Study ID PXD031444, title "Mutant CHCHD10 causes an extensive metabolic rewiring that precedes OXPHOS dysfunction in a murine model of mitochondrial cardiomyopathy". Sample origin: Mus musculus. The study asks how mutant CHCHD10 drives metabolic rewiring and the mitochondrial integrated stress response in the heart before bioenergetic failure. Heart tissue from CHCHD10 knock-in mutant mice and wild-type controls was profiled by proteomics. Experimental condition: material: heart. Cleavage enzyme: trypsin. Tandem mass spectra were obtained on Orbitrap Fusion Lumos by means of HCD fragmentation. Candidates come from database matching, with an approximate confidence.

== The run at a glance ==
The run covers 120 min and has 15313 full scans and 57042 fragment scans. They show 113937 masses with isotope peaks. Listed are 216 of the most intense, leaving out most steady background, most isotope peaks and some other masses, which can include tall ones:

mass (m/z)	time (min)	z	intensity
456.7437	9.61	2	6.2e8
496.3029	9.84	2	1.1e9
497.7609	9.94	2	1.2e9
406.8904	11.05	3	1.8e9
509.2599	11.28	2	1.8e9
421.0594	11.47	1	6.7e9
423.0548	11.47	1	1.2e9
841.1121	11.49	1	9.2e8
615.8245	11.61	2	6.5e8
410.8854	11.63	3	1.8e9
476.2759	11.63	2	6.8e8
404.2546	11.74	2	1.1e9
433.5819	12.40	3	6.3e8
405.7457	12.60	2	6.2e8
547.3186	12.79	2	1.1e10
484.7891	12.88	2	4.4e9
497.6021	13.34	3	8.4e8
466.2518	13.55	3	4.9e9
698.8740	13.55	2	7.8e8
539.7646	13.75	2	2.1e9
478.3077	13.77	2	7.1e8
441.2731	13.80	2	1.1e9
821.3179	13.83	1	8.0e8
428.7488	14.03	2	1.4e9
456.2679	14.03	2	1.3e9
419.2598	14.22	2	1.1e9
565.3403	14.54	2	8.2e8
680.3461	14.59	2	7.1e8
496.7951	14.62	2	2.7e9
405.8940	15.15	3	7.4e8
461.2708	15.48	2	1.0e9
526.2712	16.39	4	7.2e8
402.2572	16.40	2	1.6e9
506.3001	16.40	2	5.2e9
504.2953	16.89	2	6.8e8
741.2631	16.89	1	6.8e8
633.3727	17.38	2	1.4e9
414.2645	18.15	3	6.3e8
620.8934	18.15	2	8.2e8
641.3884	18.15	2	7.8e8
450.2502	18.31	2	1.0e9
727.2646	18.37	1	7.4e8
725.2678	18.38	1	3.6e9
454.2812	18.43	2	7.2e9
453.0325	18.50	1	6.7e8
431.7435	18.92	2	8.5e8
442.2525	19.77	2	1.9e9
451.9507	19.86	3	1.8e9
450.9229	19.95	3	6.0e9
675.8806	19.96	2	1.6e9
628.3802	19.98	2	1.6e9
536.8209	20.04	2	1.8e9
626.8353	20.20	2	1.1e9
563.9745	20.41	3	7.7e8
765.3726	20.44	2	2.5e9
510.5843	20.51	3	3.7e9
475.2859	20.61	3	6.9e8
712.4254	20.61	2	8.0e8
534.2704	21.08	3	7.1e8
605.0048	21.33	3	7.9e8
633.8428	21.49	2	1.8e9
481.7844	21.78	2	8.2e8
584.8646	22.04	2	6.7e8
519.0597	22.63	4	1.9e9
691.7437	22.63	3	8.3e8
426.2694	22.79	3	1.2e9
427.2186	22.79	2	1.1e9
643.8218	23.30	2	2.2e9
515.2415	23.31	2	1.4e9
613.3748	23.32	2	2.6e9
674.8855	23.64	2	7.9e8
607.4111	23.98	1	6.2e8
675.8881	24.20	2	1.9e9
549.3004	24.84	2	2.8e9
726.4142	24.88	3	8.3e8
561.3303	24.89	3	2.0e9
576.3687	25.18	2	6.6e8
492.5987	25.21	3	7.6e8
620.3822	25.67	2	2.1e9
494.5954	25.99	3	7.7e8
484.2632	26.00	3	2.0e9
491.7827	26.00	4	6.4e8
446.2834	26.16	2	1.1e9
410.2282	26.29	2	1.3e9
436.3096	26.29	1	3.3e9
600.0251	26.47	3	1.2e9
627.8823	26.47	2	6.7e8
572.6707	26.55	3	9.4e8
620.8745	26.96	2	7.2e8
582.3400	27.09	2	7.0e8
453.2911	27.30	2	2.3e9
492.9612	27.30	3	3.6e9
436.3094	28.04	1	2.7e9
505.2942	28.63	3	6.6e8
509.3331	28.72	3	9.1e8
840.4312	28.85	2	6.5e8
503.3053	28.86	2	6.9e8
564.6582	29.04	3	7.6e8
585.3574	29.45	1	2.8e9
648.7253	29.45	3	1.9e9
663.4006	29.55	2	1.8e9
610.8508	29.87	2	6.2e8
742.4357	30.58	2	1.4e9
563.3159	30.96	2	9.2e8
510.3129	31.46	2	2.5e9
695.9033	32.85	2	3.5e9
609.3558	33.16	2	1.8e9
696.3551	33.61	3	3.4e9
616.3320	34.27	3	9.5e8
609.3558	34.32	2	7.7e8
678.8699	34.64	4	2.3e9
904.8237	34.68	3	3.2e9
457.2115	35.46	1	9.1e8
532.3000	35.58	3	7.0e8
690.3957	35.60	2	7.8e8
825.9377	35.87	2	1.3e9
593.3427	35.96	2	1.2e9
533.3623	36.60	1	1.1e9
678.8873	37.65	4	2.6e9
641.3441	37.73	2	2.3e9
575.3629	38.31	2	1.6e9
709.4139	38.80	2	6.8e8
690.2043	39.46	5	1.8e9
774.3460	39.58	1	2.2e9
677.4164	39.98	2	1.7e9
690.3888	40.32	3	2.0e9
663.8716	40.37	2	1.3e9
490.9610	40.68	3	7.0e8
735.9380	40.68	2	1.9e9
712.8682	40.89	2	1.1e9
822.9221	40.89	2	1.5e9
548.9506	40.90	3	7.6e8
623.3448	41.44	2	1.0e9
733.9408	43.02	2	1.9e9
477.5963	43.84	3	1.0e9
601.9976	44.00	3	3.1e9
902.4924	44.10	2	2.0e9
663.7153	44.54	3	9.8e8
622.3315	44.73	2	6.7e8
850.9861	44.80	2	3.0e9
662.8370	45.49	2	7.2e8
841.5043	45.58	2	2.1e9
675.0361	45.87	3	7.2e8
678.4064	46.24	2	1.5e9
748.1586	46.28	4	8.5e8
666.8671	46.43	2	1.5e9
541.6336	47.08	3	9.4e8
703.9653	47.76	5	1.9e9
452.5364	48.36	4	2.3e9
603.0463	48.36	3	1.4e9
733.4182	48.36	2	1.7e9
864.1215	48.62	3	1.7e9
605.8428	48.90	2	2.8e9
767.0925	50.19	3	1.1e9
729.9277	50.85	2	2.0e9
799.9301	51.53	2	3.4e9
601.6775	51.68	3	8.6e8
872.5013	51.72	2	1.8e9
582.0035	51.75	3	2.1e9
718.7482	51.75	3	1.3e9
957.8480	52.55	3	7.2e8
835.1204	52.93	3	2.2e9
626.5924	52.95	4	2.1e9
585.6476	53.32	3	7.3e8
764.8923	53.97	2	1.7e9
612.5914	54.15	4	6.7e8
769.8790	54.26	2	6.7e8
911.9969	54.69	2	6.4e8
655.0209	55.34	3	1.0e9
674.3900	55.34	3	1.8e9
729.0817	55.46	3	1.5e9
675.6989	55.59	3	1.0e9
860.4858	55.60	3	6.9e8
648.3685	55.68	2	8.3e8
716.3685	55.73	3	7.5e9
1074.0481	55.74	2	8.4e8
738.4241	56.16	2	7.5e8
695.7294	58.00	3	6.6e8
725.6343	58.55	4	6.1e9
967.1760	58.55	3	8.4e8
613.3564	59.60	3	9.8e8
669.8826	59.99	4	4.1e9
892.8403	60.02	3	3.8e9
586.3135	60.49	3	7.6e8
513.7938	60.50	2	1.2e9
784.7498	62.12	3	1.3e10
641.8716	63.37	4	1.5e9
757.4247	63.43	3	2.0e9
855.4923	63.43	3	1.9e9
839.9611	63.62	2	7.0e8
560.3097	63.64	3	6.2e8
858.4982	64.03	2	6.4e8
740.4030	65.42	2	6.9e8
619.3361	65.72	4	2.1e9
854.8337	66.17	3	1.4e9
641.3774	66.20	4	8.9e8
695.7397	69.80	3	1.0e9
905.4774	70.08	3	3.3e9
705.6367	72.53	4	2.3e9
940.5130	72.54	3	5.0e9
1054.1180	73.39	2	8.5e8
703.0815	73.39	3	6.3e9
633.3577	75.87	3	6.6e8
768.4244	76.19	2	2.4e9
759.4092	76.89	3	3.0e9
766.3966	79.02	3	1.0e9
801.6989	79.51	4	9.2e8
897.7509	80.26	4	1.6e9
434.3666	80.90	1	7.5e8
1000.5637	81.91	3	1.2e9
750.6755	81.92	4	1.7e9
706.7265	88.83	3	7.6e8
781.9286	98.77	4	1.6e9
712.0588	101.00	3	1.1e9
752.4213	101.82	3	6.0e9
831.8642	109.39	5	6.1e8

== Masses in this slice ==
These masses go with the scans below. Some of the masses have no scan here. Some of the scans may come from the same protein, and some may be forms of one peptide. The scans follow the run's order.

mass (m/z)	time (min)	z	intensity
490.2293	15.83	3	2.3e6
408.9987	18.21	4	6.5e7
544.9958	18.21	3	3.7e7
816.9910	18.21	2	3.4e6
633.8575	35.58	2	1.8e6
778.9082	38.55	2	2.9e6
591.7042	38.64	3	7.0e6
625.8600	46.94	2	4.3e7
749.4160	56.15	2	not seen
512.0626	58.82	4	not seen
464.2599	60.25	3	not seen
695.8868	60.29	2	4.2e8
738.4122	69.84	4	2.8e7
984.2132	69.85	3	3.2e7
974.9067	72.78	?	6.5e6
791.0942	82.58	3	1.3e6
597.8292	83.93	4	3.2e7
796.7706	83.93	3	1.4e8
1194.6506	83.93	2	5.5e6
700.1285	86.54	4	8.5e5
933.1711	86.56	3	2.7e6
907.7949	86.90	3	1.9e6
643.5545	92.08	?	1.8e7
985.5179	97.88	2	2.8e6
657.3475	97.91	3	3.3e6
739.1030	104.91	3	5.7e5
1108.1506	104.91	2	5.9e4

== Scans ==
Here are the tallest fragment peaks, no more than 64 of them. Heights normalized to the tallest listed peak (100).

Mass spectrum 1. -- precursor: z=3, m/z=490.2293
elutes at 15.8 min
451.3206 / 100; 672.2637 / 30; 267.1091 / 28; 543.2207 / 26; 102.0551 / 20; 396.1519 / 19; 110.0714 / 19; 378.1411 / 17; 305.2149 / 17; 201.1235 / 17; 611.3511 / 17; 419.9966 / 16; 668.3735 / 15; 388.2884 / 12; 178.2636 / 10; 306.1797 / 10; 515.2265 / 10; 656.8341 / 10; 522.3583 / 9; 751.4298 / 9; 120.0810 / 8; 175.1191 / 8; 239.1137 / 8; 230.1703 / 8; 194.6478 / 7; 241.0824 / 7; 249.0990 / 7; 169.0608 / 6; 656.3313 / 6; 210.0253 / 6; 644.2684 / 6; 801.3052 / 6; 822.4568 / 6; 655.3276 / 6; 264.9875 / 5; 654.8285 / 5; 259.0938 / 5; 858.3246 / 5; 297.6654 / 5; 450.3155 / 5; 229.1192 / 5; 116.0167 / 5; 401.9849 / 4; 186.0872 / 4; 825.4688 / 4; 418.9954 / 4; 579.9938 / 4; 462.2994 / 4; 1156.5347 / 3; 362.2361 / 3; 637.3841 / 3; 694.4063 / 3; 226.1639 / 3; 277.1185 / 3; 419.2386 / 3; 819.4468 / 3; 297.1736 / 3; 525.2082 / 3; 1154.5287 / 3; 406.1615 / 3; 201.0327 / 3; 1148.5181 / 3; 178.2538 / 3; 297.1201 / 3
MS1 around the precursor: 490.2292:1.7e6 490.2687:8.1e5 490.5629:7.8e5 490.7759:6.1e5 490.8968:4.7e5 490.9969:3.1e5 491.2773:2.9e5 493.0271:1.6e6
Assigned peaks:
102.06,immonium E
110.07,immonium H
120.08,immonium F
226.16,y1++
239.11,a2+
241.08,int(EE-H2O)
249.10,b2-H2O+
259.09,int(EE)
267.11,b2+
277.12,int(EF)
297.67,y2-NH3++
305.21,cleaved tag
306.18,y2++
378.14,b3-H2O+
396.15,b3+
406.16,int(EEF)
451.32,y1+
515.23,a4+
525.21,b4-H2O+
543.22,b4+
611.35,y2+
644.27,a5+
668.37,y3+
672.26,b5+
801.31,b6+
858.32,b7+
Matches:
* HEEFEEGC[+57.0215]K[+304.2071]: very strong

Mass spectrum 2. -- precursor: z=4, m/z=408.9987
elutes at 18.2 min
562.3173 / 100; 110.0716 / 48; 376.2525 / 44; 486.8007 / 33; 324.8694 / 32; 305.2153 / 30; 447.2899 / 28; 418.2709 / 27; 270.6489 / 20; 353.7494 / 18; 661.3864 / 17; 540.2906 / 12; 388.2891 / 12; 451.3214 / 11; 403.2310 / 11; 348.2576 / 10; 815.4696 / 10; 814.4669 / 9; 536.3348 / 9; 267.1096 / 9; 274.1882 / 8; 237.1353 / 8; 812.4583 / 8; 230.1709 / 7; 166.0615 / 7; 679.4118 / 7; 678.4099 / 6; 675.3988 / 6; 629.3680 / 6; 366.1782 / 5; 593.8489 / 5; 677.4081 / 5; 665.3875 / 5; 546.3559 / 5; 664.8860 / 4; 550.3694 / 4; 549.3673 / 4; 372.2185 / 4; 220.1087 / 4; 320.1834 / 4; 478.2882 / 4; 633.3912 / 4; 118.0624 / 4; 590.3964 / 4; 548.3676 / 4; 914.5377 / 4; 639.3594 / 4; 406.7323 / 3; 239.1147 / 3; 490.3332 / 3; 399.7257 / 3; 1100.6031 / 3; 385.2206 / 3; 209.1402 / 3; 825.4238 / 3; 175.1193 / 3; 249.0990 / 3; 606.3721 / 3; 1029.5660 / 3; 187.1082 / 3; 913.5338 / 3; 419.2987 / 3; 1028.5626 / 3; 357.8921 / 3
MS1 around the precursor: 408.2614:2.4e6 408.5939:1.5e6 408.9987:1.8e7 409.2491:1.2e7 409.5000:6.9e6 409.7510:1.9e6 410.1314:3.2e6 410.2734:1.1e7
Assigned peaks:
110.07,immonium H
209.14,int(VH-CO)
237.14,int(VH)
239.11,int(HE-CO)
249.10,int(HE-H2O)
267.11,int(HE)
305.22,cleaved tag
324.87,y5+++
348.26,a1+
353.75,y3++
357.89,y6+++
366.18,int(VHE)
376.25,b1+
385.22,int(EVR)
399.73,b5++
418.27,y4++
419.30,a2+
447.29,b2+
451.32,y1+
478.29,y5-NH3++
486.80,y5++
536.33,y6++
562.32,b3+
590.40,y2-NH3+
593.85,y7++
629.37,y8++
633.39,a4+
661.39,b4+
Matches:
* [+304.2071]-AADVHEVRK[+304.2071]: very strong

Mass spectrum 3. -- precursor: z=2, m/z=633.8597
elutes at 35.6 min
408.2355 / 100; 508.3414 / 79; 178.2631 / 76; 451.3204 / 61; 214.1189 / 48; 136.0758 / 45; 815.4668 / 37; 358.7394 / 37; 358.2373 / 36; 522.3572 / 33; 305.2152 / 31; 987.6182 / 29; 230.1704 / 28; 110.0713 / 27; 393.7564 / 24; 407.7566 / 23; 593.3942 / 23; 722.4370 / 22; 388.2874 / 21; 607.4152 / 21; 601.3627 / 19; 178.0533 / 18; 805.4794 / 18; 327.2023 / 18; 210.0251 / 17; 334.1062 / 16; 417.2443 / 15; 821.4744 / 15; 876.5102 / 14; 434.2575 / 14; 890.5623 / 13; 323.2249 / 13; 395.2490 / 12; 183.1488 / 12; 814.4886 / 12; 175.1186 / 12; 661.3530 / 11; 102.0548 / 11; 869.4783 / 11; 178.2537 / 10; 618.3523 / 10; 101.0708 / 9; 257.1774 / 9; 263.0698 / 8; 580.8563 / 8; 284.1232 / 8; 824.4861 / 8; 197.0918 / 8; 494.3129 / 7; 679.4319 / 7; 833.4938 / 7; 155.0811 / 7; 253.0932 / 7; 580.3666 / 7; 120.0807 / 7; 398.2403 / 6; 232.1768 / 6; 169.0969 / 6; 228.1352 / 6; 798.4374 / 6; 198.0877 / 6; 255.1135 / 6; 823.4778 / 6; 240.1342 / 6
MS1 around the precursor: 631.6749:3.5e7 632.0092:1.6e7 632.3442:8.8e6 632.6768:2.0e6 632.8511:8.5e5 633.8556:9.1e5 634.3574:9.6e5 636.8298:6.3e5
Assigned peaks:
197.09,b2-NH3+
214.12,b2+
305.22,cleaved tag
327.20,b3+
334.11,int(AM[+15.9949]D)
398.24,b4+
451.32,y1+
508.34,y2+
607.42,y3+
722.44,y4+
805.48,y5-CH4SO+
869.48,y5+
876.51,y6-CH4SO+
Matches:
* VNLAM[+15.9949]DVGK[+304.2071]: very strong

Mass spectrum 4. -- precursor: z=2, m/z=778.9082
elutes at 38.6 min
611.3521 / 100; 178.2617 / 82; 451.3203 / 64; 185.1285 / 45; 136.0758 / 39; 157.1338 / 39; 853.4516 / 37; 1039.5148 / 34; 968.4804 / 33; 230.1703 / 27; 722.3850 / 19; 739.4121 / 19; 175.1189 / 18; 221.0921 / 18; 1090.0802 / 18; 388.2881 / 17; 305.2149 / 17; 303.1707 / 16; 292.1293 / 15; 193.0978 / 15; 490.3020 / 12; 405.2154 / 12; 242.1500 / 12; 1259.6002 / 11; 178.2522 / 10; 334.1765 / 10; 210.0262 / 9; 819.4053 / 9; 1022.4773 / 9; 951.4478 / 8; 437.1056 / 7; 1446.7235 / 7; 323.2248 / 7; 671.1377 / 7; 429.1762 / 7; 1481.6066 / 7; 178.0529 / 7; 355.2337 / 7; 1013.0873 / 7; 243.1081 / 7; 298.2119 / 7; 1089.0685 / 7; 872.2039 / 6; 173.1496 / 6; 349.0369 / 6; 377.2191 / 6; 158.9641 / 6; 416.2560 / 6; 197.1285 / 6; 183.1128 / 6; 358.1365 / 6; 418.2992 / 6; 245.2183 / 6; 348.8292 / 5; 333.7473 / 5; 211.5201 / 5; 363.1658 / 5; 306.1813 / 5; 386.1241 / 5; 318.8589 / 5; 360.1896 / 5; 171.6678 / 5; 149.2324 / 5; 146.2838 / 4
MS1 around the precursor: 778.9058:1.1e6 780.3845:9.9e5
Assigned peaks:
136.08,immonium Y
157.13,a2+
185.13,b2+
193.10,int(GY-CO)
221.09,int(GY)
243.11,int(NQ)
292.13,int(GYA)
298.21,b3+
305.21,cleaved tag
334.18,int(LGY)
355.23,b4+
358.14,int(DNQ)
405.22,int(LGYA)
429.18,int(ADNQ)
451.32,y1+
611.35,y2+
722.39,y3-NH3+
739.41,y3+
853.45,y4+
951.45,y5-NH3+
968.48,y5+
1039.51,y6+
1259.60,y8+
Matches:
* ALLGYADNQC[+57.0215]K[+304.2071]: very strong

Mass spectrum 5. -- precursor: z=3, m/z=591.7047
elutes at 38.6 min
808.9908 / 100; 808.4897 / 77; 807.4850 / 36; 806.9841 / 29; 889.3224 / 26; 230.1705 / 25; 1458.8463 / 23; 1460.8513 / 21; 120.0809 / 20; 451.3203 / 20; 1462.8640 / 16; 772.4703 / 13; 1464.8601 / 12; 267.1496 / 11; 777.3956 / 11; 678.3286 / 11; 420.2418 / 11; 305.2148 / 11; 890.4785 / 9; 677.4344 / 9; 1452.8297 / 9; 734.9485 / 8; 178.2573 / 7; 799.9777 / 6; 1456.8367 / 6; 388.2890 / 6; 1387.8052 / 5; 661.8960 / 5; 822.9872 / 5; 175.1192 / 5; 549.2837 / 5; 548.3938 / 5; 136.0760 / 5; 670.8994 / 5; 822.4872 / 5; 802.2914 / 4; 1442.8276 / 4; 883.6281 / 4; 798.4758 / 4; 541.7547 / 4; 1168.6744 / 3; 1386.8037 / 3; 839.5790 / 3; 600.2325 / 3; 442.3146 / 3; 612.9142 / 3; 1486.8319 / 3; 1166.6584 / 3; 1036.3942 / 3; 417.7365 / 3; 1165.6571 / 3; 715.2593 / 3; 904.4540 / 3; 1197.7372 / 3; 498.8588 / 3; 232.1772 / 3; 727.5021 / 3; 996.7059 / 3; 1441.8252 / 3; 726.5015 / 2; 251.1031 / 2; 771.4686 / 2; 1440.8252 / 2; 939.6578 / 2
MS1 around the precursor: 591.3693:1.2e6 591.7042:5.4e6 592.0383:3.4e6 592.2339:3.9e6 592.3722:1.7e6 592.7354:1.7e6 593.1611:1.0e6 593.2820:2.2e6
Assigned peaks:
305.21,cleaved tag
420.24,b1+
442.31,y2++
451.32,y1+
498.86,y3++
548.39,y4++
549.28,b2+
612.91,y5++
661.90,b6++
677.43,y6++
678.33,b3+
777.40,b4+
883.63,y2+
890.48,b5+
996.71,y3+
Matches:
* [+304.2071]-DEEVLK[+304.2071]K[+304.2071]: very strong

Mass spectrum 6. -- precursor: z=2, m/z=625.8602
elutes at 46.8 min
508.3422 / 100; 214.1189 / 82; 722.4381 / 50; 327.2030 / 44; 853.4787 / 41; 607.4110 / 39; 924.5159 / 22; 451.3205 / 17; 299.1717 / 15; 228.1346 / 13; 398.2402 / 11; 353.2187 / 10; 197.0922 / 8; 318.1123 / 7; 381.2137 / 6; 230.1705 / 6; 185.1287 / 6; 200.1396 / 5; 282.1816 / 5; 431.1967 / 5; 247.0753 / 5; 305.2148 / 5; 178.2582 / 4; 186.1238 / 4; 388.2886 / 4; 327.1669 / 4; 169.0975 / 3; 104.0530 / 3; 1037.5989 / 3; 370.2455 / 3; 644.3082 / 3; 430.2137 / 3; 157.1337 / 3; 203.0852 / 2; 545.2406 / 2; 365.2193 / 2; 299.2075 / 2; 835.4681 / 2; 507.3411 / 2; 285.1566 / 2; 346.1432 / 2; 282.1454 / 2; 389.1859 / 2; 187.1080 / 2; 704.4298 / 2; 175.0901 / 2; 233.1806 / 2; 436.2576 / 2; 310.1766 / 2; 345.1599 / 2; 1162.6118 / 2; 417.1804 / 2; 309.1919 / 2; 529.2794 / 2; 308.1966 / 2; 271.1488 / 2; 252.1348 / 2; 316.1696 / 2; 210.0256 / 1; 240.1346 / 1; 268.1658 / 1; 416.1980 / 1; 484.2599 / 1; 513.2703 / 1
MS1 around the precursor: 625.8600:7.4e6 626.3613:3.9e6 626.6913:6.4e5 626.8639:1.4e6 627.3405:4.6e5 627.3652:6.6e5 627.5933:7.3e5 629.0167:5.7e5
Against scan 3, this peptide measures about 16.00 Da lighter. Shared peaks include that scan's b2+, b3+, b4+, y1+, y2+, y3+ and y4+. Moved by the same mass: scan 3's y5+ to 853.48.
Assigned peaks:
104.05,immonium M
157.13,int(LA-CO)
175.09,int(AM-CO)
185.13,int(LA)
186.12,a2+
197.09,b2-NH3+
200.14,int(NL-CO)
203.09,int(AM)
214.12,b2+
228.13,int(NL)
247.08,int(MD)
299.17,int(NLA)
299.21,a3+
305.21,cleaved tag
309.19,b3-H2O+
310.18,b3-NH3+
316.17,int(LAM)
318.11,int(AMD)
327.20,b3+
346.14,int(MDV)
370.25,a4+
381.21,b4-NH3+
398.24,b4+
417.18,int(AMDV)
430.21,int(NLAM)
431.20,int(LAMD)
451.32,y1+
508.34,y2+
529.28,b5+
607.41,y3+
644.31,b6+
704.43,y4-H2O+
722.44,y4+
835.47,y5-H2O+
853.48,y5+
924.52,y6+
1037.60,y7+
Matches:
* VNLAMDVGK[+304.2071]: very strong

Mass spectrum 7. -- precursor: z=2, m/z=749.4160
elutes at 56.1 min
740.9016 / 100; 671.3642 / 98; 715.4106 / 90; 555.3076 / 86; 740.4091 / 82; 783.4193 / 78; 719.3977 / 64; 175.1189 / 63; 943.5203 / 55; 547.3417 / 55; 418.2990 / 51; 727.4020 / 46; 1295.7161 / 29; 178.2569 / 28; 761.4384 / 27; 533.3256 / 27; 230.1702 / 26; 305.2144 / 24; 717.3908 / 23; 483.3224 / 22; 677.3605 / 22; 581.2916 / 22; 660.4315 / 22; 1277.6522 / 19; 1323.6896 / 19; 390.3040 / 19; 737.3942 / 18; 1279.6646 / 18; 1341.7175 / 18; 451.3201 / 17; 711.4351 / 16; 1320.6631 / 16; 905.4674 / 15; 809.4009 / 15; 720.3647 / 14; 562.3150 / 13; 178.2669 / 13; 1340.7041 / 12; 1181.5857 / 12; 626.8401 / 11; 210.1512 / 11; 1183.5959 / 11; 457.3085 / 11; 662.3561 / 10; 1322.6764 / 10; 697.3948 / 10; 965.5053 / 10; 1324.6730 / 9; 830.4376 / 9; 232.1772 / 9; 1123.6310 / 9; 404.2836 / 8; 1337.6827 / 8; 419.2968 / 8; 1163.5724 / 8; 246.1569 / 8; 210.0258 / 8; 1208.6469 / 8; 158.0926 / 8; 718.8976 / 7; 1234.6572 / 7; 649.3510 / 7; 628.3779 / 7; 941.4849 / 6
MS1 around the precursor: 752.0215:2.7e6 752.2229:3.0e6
Assigned peaks:
158.09,y1-NH3+
175.12,y1+
246.16,y2+
305.21,cleaved tag
390.30,a1+
418.30,b1+
555.31,b2+
628.38,y6+
697.39,y7-H2O+
715.41,y7+
740.41,precursor-H2O++
740.90,precursor-NH3++
783.42,b4+
830.44,y8+
941.48,b6+
943.52,y9+
1234.66,b9-H2O+
Matches:
* [+304.2071]-LDIDSAPITAR and a sodium ion in place of a proton (+21.982 Da), position not fixed by the fragments: strong

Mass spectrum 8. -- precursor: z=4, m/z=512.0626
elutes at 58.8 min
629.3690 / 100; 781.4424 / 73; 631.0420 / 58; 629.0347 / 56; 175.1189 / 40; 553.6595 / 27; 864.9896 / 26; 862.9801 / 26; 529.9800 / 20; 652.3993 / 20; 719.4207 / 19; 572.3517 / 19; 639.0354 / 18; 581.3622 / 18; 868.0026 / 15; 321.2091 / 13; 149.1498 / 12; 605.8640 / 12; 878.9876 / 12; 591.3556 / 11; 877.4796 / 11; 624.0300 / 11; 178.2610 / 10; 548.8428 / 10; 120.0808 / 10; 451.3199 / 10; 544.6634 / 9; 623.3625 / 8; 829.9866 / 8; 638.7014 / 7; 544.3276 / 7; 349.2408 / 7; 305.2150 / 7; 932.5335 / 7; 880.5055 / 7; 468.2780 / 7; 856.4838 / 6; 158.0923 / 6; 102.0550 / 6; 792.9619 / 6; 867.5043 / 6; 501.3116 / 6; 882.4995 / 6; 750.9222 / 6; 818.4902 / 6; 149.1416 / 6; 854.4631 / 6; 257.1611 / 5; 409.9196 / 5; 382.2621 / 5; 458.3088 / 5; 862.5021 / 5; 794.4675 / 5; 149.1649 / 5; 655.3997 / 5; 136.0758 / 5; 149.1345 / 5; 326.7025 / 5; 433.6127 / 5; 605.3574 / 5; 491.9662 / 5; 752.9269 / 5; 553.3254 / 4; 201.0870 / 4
Assigned peaks:
120.08,immonium F
136.08,immonium Y
158.09,y1-NH3+
175.12,y1+
257.16,y2-NH3+
305.22,cleaved tag
409.92,b5+++
458.31,y4+
491.97,b7+++
501.31,b2-NH3+
529.98,b8+++
548.84,b4-NH3++
553.66,b9+++
572.35,y5+
591.36,b10+++
605.86,b5-NH3++
655.40,b6-NH3++
719.42,y6+
792.96,y11++
794.47,b8++
818.49,y7+
829.99,b9++
932.53,y8+
Matches:
* [+304.2071]-RGYK[+304.2071]NVFNALVR: very strong

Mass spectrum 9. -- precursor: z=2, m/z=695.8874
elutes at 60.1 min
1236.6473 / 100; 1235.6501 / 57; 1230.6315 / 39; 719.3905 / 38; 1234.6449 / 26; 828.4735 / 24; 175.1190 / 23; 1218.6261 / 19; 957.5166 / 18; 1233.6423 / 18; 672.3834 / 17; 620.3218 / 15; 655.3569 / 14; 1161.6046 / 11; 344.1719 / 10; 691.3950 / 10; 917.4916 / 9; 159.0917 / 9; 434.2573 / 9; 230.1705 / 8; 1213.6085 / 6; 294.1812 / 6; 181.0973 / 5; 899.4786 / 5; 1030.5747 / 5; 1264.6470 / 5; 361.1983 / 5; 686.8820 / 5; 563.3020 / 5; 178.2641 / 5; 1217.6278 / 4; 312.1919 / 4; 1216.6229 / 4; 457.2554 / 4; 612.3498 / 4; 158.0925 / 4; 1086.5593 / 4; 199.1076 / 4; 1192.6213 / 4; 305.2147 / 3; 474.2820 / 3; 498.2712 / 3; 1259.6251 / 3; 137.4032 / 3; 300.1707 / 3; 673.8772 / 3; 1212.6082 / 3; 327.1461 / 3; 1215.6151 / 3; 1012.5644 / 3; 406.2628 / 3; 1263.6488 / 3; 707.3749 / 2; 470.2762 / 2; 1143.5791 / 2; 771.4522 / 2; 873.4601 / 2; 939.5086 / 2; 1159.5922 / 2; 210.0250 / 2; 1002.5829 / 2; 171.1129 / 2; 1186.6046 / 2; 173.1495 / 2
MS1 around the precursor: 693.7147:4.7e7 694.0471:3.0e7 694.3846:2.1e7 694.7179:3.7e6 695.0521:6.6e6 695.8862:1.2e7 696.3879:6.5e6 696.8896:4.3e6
Assigned peaks:
158.09,y1-NH3+
159.09,immonium W
175.12,y1+
294.18,int(PTL-H2O)
305.21,cleaved tag
312.19,int(PTL)
344.17,y2-NH3+
361.20,y2+
406.26,a1+
434.26,b1+
457.26,y3-NH3+
474.28,y3+
498.27,int(PTLW)
563.30,b2+
620.32,b3+
655.36,y5-NH3+
672.38,y5+
686.88,precursor-H2O++
691.40,a4+
719.39,b4+
771.45,y6+
828.47,y7+
899.48,b6-H2O+
917.49,b6+
939.51,y8-H2O+
957.52,y8+
1002.58,a7+
1012.56,b7-H2O+
1030.57,b7+
Matches:
* [+304.2071]-EEGVPTLWR: very strong

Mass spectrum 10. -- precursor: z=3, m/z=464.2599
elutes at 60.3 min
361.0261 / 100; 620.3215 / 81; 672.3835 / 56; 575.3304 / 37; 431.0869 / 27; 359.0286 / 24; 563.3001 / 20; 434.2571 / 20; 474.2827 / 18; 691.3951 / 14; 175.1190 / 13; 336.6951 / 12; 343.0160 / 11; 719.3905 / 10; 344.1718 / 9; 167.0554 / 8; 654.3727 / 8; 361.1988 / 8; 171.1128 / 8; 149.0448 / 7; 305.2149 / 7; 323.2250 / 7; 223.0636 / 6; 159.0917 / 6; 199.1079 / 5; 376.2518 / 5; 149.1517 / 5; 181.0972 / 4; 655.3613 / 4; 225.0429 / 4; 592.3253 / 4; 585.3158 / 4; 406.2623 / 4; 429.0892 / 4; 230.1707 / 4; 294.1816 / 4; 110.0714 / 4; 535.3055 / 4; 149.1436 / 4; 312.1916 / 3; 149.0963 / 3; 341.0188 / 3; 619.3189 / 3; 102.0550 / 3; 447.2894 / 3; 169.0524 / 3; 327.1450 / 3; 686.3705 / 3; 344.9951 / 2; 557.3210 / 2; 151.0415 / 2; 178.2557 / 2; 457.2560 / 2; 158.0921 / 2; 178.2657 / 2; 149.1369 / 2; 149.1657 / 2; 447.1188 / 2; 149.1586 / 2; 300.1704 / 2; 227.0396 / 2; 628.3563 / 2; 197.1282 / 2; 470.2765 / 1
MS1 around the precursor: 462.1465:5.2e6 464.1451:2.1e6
Same neutral mass as scan 9, in a different charge state and at about the same time. Shared peaks include scan 9's b1+, b2+, b3+, b4+, y1+, y2+, y3+ and y5+.
Assigned peaks:
102.06,immonium E
158.09,y1-NH3+
159.09,immonium W
171.11,int(PT-CO)
175.12,y1+
181.10,int(PT-H2O)
197.13,int(VP)
199.11,int(PT)
294.18,int(PTL-H2O)
300.17,int(LW)
305.21,cleaved tag
312.19,int(PTL)
336.70,y5++
344.17,y2-NH3+
361.20,y2+
406.26,a1+
434.26,b1+
457.26,y3-NH3+
474.28,y3+
535.31,a2+
557.32,y4-H2O+
563.30,b2+
575.33,y4+
592.33,a3+
620.32,b3+
654.37,y5-H2O+
655.36,y5-NH3+
672.38,y5+
691.40,a4+
719.39,b4+
Matches:
* [+304.2071]-EEGVPTLWR: very strong

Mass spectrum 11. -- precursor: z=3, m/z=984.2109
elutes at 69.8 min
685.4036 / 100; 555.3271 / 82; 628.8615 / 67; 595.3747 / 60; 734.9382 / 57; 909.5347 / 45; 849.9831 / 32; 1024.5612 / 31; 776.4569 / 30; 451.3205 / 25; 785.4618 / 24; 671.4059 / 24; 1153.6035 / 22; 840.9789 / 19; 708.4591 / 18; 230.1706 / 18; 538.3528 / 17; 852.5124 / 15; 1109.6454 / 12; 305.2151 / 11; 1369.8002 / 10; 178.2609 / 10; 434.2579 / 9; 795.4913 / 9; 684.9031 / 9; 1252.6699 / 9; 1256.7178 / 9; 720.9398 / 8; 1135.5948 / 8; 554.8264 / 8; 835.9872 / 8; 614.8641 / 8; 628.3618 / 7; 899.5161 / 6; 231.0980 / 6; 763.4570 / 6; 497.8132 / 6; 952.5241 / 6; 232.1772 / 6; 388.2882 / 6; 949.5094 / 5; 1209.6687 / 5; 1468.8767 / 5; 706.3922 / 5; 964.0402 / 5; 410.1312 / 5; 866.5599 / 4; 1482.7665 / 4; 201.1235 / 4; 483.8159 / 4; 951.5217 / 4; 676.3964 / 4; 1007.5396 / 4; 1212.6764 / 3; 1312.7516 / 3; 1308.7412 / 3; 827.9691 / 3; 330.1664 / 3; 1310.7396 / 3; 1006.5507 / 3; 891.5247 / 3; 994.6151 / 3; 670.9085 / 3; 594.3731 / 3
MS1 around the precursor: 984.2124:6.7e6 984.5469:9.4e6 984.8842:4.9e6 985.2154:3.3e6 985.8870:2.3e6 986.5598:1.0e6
Assigned peaks:
201.12,int(VT)
231.10,int(TE)
305.22,cleaved tag
330.17,int(VTE)
434.26,b1+
451.32,y1+
497.81,b4++
538.35,y2+
555.33,b5++
595.37,y3+
628.86,b6++
676.40,b7-H2O++
685.40,b7++
708.46,y4+
734.94,b8++
776.46,b9-H2O++
785.46,b9++
795.49,y5+
840.98,b10-H2O++
849.98,b10++
852.51,y6+
866.56,b2+
891.52,y7-H2O+
899.52,b11++
909.53,y7+
964.04,b12++
994.62,b4+
1006.55,y8-H2O+
1007.54,y8-NH3+
1024.56,y8+
1109.65,b5+
1135.59,y9-H2O+
1153.60,y9+
1252.67,y10+
1256.72,b6+
1369.80,b7+
1468.88,b8+
1482.77,y12+
Matches:
* [+304.2071]-EK[+304.2071]GADFLVTEVEN[+0.9840]GGSLGSK[+304.2071]: very strong

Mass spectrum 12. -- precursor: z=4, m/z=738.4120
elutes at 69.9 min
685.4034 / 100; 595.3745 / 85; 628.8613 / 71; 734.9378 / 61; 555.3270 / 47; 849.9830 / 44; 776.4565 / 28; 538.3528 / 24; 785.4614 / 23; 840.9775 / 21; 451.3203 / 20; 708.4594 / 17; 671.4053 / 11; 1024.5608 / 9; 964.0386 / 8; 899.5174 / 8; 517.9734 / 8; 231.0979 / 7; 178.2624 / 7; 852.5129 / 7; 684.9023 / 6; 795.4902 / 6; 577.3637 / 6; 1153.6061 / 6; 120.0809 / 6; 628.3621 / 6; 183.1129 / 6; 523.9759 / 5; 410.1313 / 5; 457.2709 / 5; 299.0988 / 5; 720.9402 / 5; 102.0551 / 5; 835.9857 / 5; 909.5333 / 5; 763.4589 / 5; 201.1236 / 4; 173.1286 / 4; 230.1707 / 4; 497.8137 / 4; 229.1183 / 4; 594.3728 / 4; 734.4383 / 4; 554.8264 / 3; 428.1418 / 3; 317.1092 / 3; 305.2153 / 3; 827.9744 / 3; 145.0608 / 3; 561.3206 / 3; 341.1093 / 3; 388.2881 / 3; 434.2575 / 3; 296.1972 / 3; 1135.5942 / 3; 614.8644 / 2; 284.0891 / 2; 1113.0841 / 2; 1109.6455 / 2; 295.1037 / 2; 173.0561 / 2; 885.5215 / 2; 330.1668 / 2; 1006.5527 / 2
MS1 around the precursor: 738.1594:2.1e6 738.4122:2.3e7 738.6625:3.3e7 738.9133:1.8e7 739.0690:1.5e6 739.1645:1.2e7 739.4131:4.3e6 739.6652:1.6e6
The same neutral mass as scan 11, at another charge and at about the same time. Recurring here: that scan's y2+, y3+, y4+, y5+, y6+, y7+, y8+ and y9+.
Assigned peaks:
102.06,immonium E
120.08,immonium F
145.06,int(GS)
173.06,int(N[+0.9840]G)
173.13,int(VT-CO)
183.11,int(VT-H2O)
201.12,int(VT)
229.12,int(EV)
231.10,int(TE)
305.22,cleaved tag
317.11,int(N[+0.9840]GGS)
330.17,int(VTE)
434.26,b1+
451.32,y1+
497.81,b4++
538.35,y2+
555.33,b5++
577.36,y3-H2O+
595.37,y3+
628.86,b6++
685.40,b7++
708.46,y4+
734.94,b8++
776.46,b9-H2O++
785.46,b9++
795.49,y5+
840.98,b10-H2O++
849.98,b10++
852.51,y6+
899.52,b11++
909.53,y7+
964.04,b12++
1006.55,y8-H2O+
1024.56,y8+
1109.65,b5+
1113.08,b16-H2O++
1135.59,y9-H2O+
1153.61,y9+
Matches:
* [+304.2071]-EK[+304.2071]GADFLVTEVEN[+0.9840]GGSLGSK[+304.2071]: very strong

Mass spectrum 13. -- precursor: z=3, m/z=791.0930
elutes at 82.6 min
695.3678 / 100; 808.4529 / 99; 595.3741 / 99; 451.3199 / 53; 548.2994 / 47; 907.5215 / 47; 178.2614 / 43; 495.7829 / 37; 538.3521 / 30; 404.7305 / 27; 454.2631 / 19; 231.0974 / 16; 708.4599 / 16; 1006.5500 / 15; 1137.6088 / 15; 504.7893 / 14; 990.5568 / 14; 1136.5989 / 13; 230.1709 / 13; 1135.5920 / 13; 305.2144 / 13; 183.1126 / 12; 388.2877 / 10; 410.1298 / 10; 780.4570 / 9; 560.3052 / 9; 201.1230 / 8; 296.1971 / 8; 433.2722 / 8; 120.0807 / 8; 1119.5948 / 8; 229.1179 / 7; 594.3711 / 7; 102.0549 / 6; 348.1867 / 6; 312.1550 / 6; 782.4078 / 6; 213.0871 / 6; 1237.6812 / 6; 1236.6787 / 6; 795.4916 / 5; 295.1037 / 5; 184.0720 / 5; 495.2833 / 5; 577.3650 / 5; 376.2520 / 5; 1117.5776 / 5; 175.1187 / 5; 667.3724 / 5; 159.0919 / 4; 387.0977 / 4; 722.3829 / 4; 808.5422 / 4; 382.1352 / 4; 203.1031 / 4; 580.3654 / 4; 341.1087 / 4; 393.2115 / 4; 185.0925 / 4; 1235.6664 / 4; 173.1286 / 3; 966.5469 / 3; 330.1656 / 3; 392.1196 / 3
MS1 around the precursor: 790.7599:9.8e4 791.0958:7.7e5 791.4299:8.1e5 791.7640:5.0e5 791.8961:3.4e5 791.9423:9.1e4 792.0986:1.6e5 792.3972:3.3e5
Against scan 11, this peptide measures about 579.35 Da lighter. Shared peaks include that scan's y1+, y2+, y3+, y4+ and y5+.
Assigned peaks:
102.05,immonium E
120.08,immonium F
173.13,int(VT-CO)
183.11,int(VT-H2O)
201.12,int(VT)
203.10,int(TE-CO)
213.09,int(TE-H2O)
229.12,int(EV)
231.10,int(TE)
305.21,cleaved tag
312.16,int(VTE-H2O)
330.17,int(VTE)
341.11,int(EN[-17.0265]GG)
433.27,b2+
451.32,y1+
538.35,y2+
548.30,b3+
577.37,y3-H2O+
595.37,y3+
667.37,a4+
695.37,b4+
708.46,y4+
780.46,a5+
782.41,y13++
795.49,y5+
808.45,b5+
907.52,b6+
990.56,b7-H2O+
1006.55,y8+
1117.58,y9-H2O+
1119.59,b8-H2O+
1135.59,y9+
1136.60,y9+ iso1
1137.61,b8+
1236.68,b9+
1237.68,b9+ iso1
Matches:
* [+304.2071]-GADFLVTEVEN[-17.0265]GGSLGSK[+304.2071]: moderate

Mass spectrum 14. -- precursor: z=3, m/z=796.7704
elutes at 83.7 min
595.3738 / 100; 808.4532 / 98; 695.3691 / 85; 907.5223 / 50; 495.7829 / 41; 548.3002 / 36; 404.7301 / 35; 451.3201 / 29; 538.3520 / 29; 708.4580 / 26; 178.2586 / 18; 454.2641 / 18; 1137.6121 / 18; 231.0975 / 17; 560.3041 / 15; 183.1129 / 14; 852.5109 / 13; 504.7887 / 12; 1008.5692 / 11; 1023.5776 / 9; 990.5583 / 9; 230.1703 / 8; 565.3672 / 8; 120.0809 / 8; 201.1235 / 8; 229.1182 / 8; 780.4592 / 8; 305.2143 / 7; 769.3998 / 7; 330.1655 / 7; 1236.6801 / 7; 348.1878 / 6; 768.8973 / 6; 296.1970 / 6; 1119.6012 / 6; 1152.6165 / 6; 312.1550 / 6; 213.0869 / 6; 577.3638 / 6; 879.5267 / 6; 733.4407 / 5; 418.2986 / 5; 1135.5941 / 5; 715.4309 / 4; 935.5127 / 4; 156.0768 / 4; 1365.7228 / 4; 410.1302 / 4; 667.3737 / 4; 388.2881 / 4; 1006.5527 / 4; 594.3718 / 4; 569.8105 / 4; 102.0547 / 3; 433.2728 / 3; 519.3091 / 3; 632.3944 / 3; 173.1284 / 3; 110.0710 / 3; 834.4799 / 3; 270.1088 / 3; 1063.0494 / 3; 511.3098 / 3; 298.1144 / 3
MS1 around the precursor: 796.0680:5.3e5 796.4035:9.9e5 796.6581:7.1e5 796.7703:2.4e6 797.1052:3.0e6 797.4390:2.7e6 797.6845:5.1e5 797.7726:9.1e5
Compared with scan 11, this peptide measures about 562.32 Da lighter. Recurring here: scan 11's y1+, y2+, y3+, y4+ and y6+.
Assigned peaks:
102.05,immonium E
120.08,immonium F
173.13,int(VT-CO)
183.11,int(VT-H2O)
201.12,int(VT)
213.09,int(TE-H2O)
229.12,int(EV)
231.10,int(TE)
305.21,cleaved tag
312.16,int(VTE-H2O)
330.17,int(VTE)
433.27,b2+
451.32,y1+
538.35,y2+
548.30,b3+
577.36,y3-H2O+
595.37,y3+
667.37,a4+
695.37,b4+
708.46,y4+
780.46,a5+
808.45,b5+
852.51,y6+
879.53,a6+
907.52,b6+
990.56,b7-H2O+
1006.55,y8-NH3+
1008.57,b7+
1023.58,y8+
1119.60,b8-H2O+
1135.59,y9-NH3+
1137.61,b8+
1152.62,y9+
1236.68,b9+
1365.72,b10+
Matches:
* [+304.2071]-GADFLVTEVENGGSLGSK[+304.2071]: very strong

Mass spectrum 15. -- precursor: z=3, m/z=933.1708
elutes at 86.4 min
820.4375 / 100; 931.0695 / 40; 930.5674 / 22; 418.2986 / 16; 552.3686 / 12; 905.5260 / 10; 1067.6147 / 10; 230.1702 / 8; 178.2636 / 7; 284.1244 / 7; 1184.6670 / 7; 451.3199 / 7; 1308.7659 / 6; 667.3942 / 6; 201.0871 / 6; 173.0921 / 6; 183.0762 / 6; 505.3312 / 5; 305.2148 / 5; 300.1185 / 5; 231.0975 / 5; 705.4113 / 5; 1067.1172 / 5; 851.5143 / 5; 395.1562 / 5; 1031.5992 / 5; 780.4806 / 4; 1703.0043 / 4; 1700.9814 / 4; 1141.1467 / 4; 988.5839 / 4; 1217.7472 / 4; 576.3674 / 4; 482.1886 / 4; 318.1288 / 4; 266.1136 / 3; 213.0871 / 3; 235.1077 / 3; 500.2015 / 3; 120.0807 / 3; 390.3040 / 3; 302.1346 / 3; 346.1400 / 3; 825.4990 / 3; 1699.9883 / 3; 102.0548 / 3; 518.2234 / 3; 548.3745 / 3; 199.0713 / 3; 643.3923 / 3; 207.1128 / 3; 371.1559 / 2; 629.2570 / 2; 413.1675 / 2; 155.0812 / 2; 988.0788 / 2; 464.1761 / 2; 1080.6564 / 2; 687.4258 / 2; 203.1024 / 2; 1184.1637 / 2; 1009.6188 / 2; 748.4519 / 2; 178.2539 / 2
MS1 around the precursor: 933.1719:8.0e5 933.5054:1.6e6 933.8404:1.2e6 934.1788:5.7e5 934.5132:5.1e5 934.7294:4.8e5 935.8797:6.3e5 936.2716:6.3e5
Assigned peaks:
102.05,a1+
120.08,immonium F
173.09,a2+
183.08,b2-H2O+
201.09,b2+
284.12,b3-H2O+
300.12,int(SDP)
302.13,b3+
305.21,cleaved tag
318.13,int(TES)
371.16,int(ASDP)
413.17,b4-H2O+
451.32,y1+
500.20,b5-H2O+
552.37,y2+
643.39,int(PILYR)
667.39,y3+
687.43,y10++
780.48,y4+
825.50,y12++
851.51,y5+
930.57,y14++
931.07,y14++ iso1
988.08,y15++
988.58,y15++ iso1
1031.60,y16++
1067.12,y17++
1067.61,y17++ iso1
1184.16,y19++
1217.75,y9+
Matches:
* EATESFASDPILYRPVAVALDTK[+304.2071]: very strong

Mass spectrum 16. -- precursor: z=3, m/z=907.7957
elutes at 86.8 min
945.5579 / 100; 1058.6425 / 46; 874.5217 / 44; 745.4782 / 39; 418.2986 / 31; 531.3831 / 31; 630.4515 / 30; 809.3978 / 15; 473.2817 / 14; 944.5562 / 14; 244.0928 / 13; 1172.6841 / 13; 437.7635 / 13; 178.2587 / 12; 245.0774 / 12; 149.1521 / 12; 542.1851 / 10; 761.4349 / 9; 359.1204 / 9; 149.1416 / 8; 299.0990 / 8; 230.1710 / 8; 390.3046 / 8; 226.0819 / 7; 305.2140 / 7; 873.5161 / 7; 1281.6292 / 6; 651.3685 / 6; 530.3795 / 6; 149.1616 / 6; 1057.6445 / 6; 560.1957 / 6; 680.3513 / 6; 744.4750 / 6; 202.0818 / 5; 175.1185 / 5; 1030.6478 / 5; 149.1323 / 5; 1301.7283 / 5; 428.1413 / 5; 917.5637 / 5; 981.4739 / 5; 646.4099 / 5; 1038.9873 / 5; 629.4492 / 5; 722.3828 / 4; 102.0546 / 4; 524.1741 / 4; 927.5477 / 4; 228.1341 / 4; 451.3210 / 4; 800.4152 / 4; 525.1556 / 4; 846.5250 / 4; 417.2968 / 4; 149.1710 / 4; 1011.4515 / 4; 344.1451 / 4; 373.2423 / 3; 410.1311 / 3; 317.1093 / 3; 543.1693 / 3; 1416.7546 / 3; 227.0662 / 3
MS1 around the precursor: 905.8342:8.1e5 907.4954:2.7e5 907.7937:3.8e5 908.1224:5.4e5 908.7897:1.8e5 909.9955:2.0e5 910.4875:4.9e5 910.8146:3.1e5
Assigned peaks:
102.05,immonium E
175.12,y1+
305.21,cleaved tag
390.30,a1+
418.30,b1+
531.38,b2+
646.41,b3+
680.35,y5+
722.38,y9++
761.43,b4+
809.40,y6+
1011.45,y8+
Matches:
* [+304.2071]-LLDDAMEADK[+304.2071]SDEWFATR: very strong

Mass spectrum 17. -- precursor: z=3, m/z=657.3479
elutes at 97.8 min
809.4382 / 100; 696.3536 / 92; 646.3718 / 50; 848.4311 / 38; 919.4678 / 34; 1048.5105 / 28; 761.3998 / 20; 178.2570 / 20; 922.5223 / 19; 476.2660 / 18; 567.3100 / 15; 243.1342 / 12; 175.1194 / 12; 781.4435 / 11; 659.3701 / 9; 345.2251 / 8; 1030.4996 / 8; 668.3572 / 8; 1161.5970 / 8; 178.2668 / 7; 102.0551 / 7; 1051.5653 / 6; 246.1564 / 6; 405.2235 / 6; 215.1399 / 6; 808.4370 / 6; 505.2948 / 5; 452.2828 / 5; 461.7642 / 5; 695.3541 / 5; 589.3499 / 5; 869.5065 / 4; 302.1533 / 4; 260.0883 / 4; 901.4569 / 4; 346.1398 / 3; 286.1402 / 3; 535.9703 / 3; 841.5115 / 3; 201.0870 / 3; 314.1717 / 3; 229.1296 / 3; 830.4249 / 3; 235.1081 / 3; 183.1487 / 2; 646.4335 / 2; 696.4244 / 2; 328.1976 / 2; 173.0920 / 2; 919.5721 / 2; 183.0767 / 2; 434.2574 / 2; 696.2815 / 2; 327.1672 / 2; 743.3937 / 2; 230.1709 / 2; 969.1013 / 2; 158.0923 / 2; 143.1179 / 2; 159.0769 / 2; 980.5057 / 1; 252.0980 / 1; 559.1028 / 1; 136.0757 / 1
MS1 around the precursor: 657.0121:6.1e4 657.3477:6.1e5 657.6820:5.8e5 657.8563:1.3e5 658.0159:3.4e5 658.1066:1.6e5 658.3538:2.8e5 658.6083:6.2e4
Assigned peaks:
102.06,immonium E
158.09,y1-NH3+
159.08,int(AS)
173.09,int(EA-CO)
175.12,y1+
183.08,int(EA-H2O)
201.09,int(EA)
215.14,int(EI-CO)
229.13,y2-NH3+
243.13,int(EI)
246.16,y2+
260.09,int(SDG)
286.14,int(DGI)
302.15,int(GIM)
314.17,int(LEA)
328.20,y3-NH3+
345.23,y3+
452.28,b1+
476.27,y4+
567.31,b2+
589.35,y5+
646.37,y6+
668.36,a3+
696.35,b3+
743.39,y7-H2O+
761.40,y7+
781.44,a4+
809.44,b4+
830.42,y8-H2O+
848.43,y8+
901.46,y9-H2O+
919.47,y9+
922.52,b5+
1030.50,y10-H2O+
1048.51,y10+
1051.57,b6+
1161.60,y11+
Matches:
* [+304.2071]-FDEILEASDGIMVAR: very strong

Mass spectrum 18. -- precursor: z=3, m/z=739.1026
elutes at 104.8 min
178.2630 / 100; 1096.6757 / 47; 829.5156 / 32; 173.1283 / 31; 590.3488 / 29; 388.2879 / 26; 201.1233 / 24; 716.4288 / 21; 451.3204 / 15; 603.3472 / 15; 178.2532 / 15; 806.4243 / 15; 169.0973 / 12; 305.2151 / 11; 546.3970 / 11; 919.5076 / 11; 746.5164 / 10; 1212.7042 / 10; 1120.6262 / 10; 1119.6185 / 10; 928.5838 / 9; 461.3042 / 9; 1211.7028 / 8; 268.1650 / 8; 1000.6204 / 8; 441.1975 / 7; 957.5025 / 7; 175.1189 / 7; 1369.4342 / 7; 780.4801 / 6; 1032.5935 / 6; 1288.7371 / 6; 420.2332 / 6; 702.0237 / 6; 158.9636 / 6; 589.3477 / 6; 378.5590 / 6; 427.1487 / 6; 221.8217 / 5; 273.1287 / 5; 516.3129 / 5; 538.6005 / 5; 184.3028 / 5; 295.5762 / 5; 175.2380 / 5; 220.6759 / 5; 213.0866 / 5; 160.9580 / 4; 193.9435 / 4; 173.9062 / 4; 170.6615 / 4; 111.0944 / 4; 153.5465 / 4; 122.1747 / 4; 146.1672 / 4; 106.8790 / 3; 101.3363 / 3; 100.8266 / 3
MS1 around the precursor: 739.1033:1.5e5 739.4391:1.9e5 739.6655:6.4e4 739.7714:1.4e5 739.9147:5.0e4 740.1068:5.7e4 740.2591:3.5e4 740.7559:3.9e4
Assigned peaks:
173.13,a2+
175.12,y1+
201.12,b2+
268.17,int(PAV)
305.22,cleaved tag
516.31,y4+
603.35,y5+
716.43,y6+
746.52,b4+
806.42,int(K[+304.2071]EED)
829.52,y7+
928.58,y8+
1096.68,y10+
1119.62,b7+
1120.63,b7+ iso1
1211.70,y11+
1212.70,y11+ iso1
Matches:
* SLLK[+304.2071]EEDPAVLISEVLR: very strong

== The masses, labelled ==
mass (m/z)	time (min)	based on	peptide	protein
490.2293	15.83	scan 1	HEEFEEGC[+57.0215]K[+304.2071]	Glod4
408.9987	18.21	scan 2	[+304.2071]-AADVHEVRK[+304.2071]	Pkm
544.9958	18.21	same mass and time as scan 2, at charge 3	[+304.2071]-AADVHEVRK[+304.2071]	Pkm
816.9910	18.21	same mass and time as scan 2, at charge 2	[+304.2071]-AADVHEVRK[+304.2071]	Pkm
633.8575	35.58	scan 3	VNLAM[+15.9949]DVGK[+304.2071]	Pkm
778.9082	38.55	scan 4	ALLGYADNQC[+57.0215]K[+304.2071]	Glod4
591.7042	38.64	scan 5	[+304.2071]-DEEVLK[+304.2071]K[+304.2071]	Ddx39b
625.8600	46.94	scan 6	VNLAMDVGK[+304.2071]	Pkm
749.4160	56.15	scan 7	[+304.2071]-LDIDSAPITAR with a sodium ion in place of a proton (+21.982 Da) (unlocalised)	Pkm
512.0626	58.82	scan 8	[+304.2071]-RGYK[+304.2071]NVFNALVR	Slc25a11
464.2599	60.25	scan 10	[+304.2071]-EEGVPTLWR	Slc25a11
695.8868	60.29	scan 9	[+304.2071]-EEGVPTLWR	Slc25a11
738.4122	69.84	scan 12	[+304.2071]-EK[+304.2071]GADFLVTEVEN[+0.9840]GGSLGSK[+304.2071]	Pkm
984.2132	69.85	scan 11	[+304.2071]-EK[+304.2071]GADFLVTEVEN[+0.9840]GGSLGSK[+304.2071]	Pkm
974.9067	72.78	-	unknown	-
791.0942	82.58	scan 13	[+304.2071]-GADFLVTEVEN[-17.0265]GGSLGSK[+304.2071] (uncertain)	Pkm, if the peptide is right
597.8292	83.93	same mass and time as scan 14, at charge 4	[+304.2071]-GADFLVTEVENGGSLGSK[+304.2071]	Pkm
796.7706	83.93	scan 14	[+304.2071]-GADFLVTEVENGGSLGSK[+304.2071]	Pkm
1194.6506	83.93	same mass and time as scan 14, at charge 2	[+304.2071]-GADFLVTEVENGGSLGSK[+304.2071]	Pkm
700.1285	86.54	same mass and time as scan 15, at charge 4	EATESFASDPILYRPVAVALDTK[+304.2071]	Pkm
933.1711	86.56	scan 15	EATESFASDPILYRPVAVALDTK[+304.2071]	Pkm
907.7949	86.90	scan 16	[+304.2071]-LLDDAMEADK[+304.2071]SDEWFATR	Glod4
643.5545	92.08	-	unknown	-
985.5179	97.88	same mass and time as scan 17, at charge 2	[+304.2071]-FDEILEASDGIMVAR	Pkm
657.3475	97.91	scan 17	[+304.2071]-FDEILEASDGIMVAR	Pkm
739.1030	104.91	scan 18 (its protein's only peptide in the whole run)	SLLK[+304.2071]EEDPAVLISEVLR	Mtfr1l (rests on one peptide)
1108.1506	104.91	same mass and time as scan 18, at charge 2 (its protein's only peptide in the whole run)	SLLK[+304.2071]EEDPAVLISEVLR	Mtfr1l (rests on one peptide)

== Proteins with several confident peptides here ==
- Scans 1, 4 and 16: 3 peptides of Glyoxalase domain-containing protein 4 (Glod4, Q9CPV4). These scans cover residues 34-42, 173-183 and 274-291 of its 298 residues.
- Scans 2, 3, 6, 7, 11, 12, 14, 15 and 17: 7 peptides of Pyruvate kinase PKM (Pkm, P52480). These scans cover residues 33-43, 93-115, 187-206, 248-256, 280-294 and 490-498 of its 531 residues. Scan 13 may belong here too.
- Scans 8, 9 and 10: 2 peptides of Mitochondrial 2-oxoglutarate/malate carrier protein (Slc25a11, Q9CR62). These scans cover residues 159-170 and 174-182 of its 314 residues.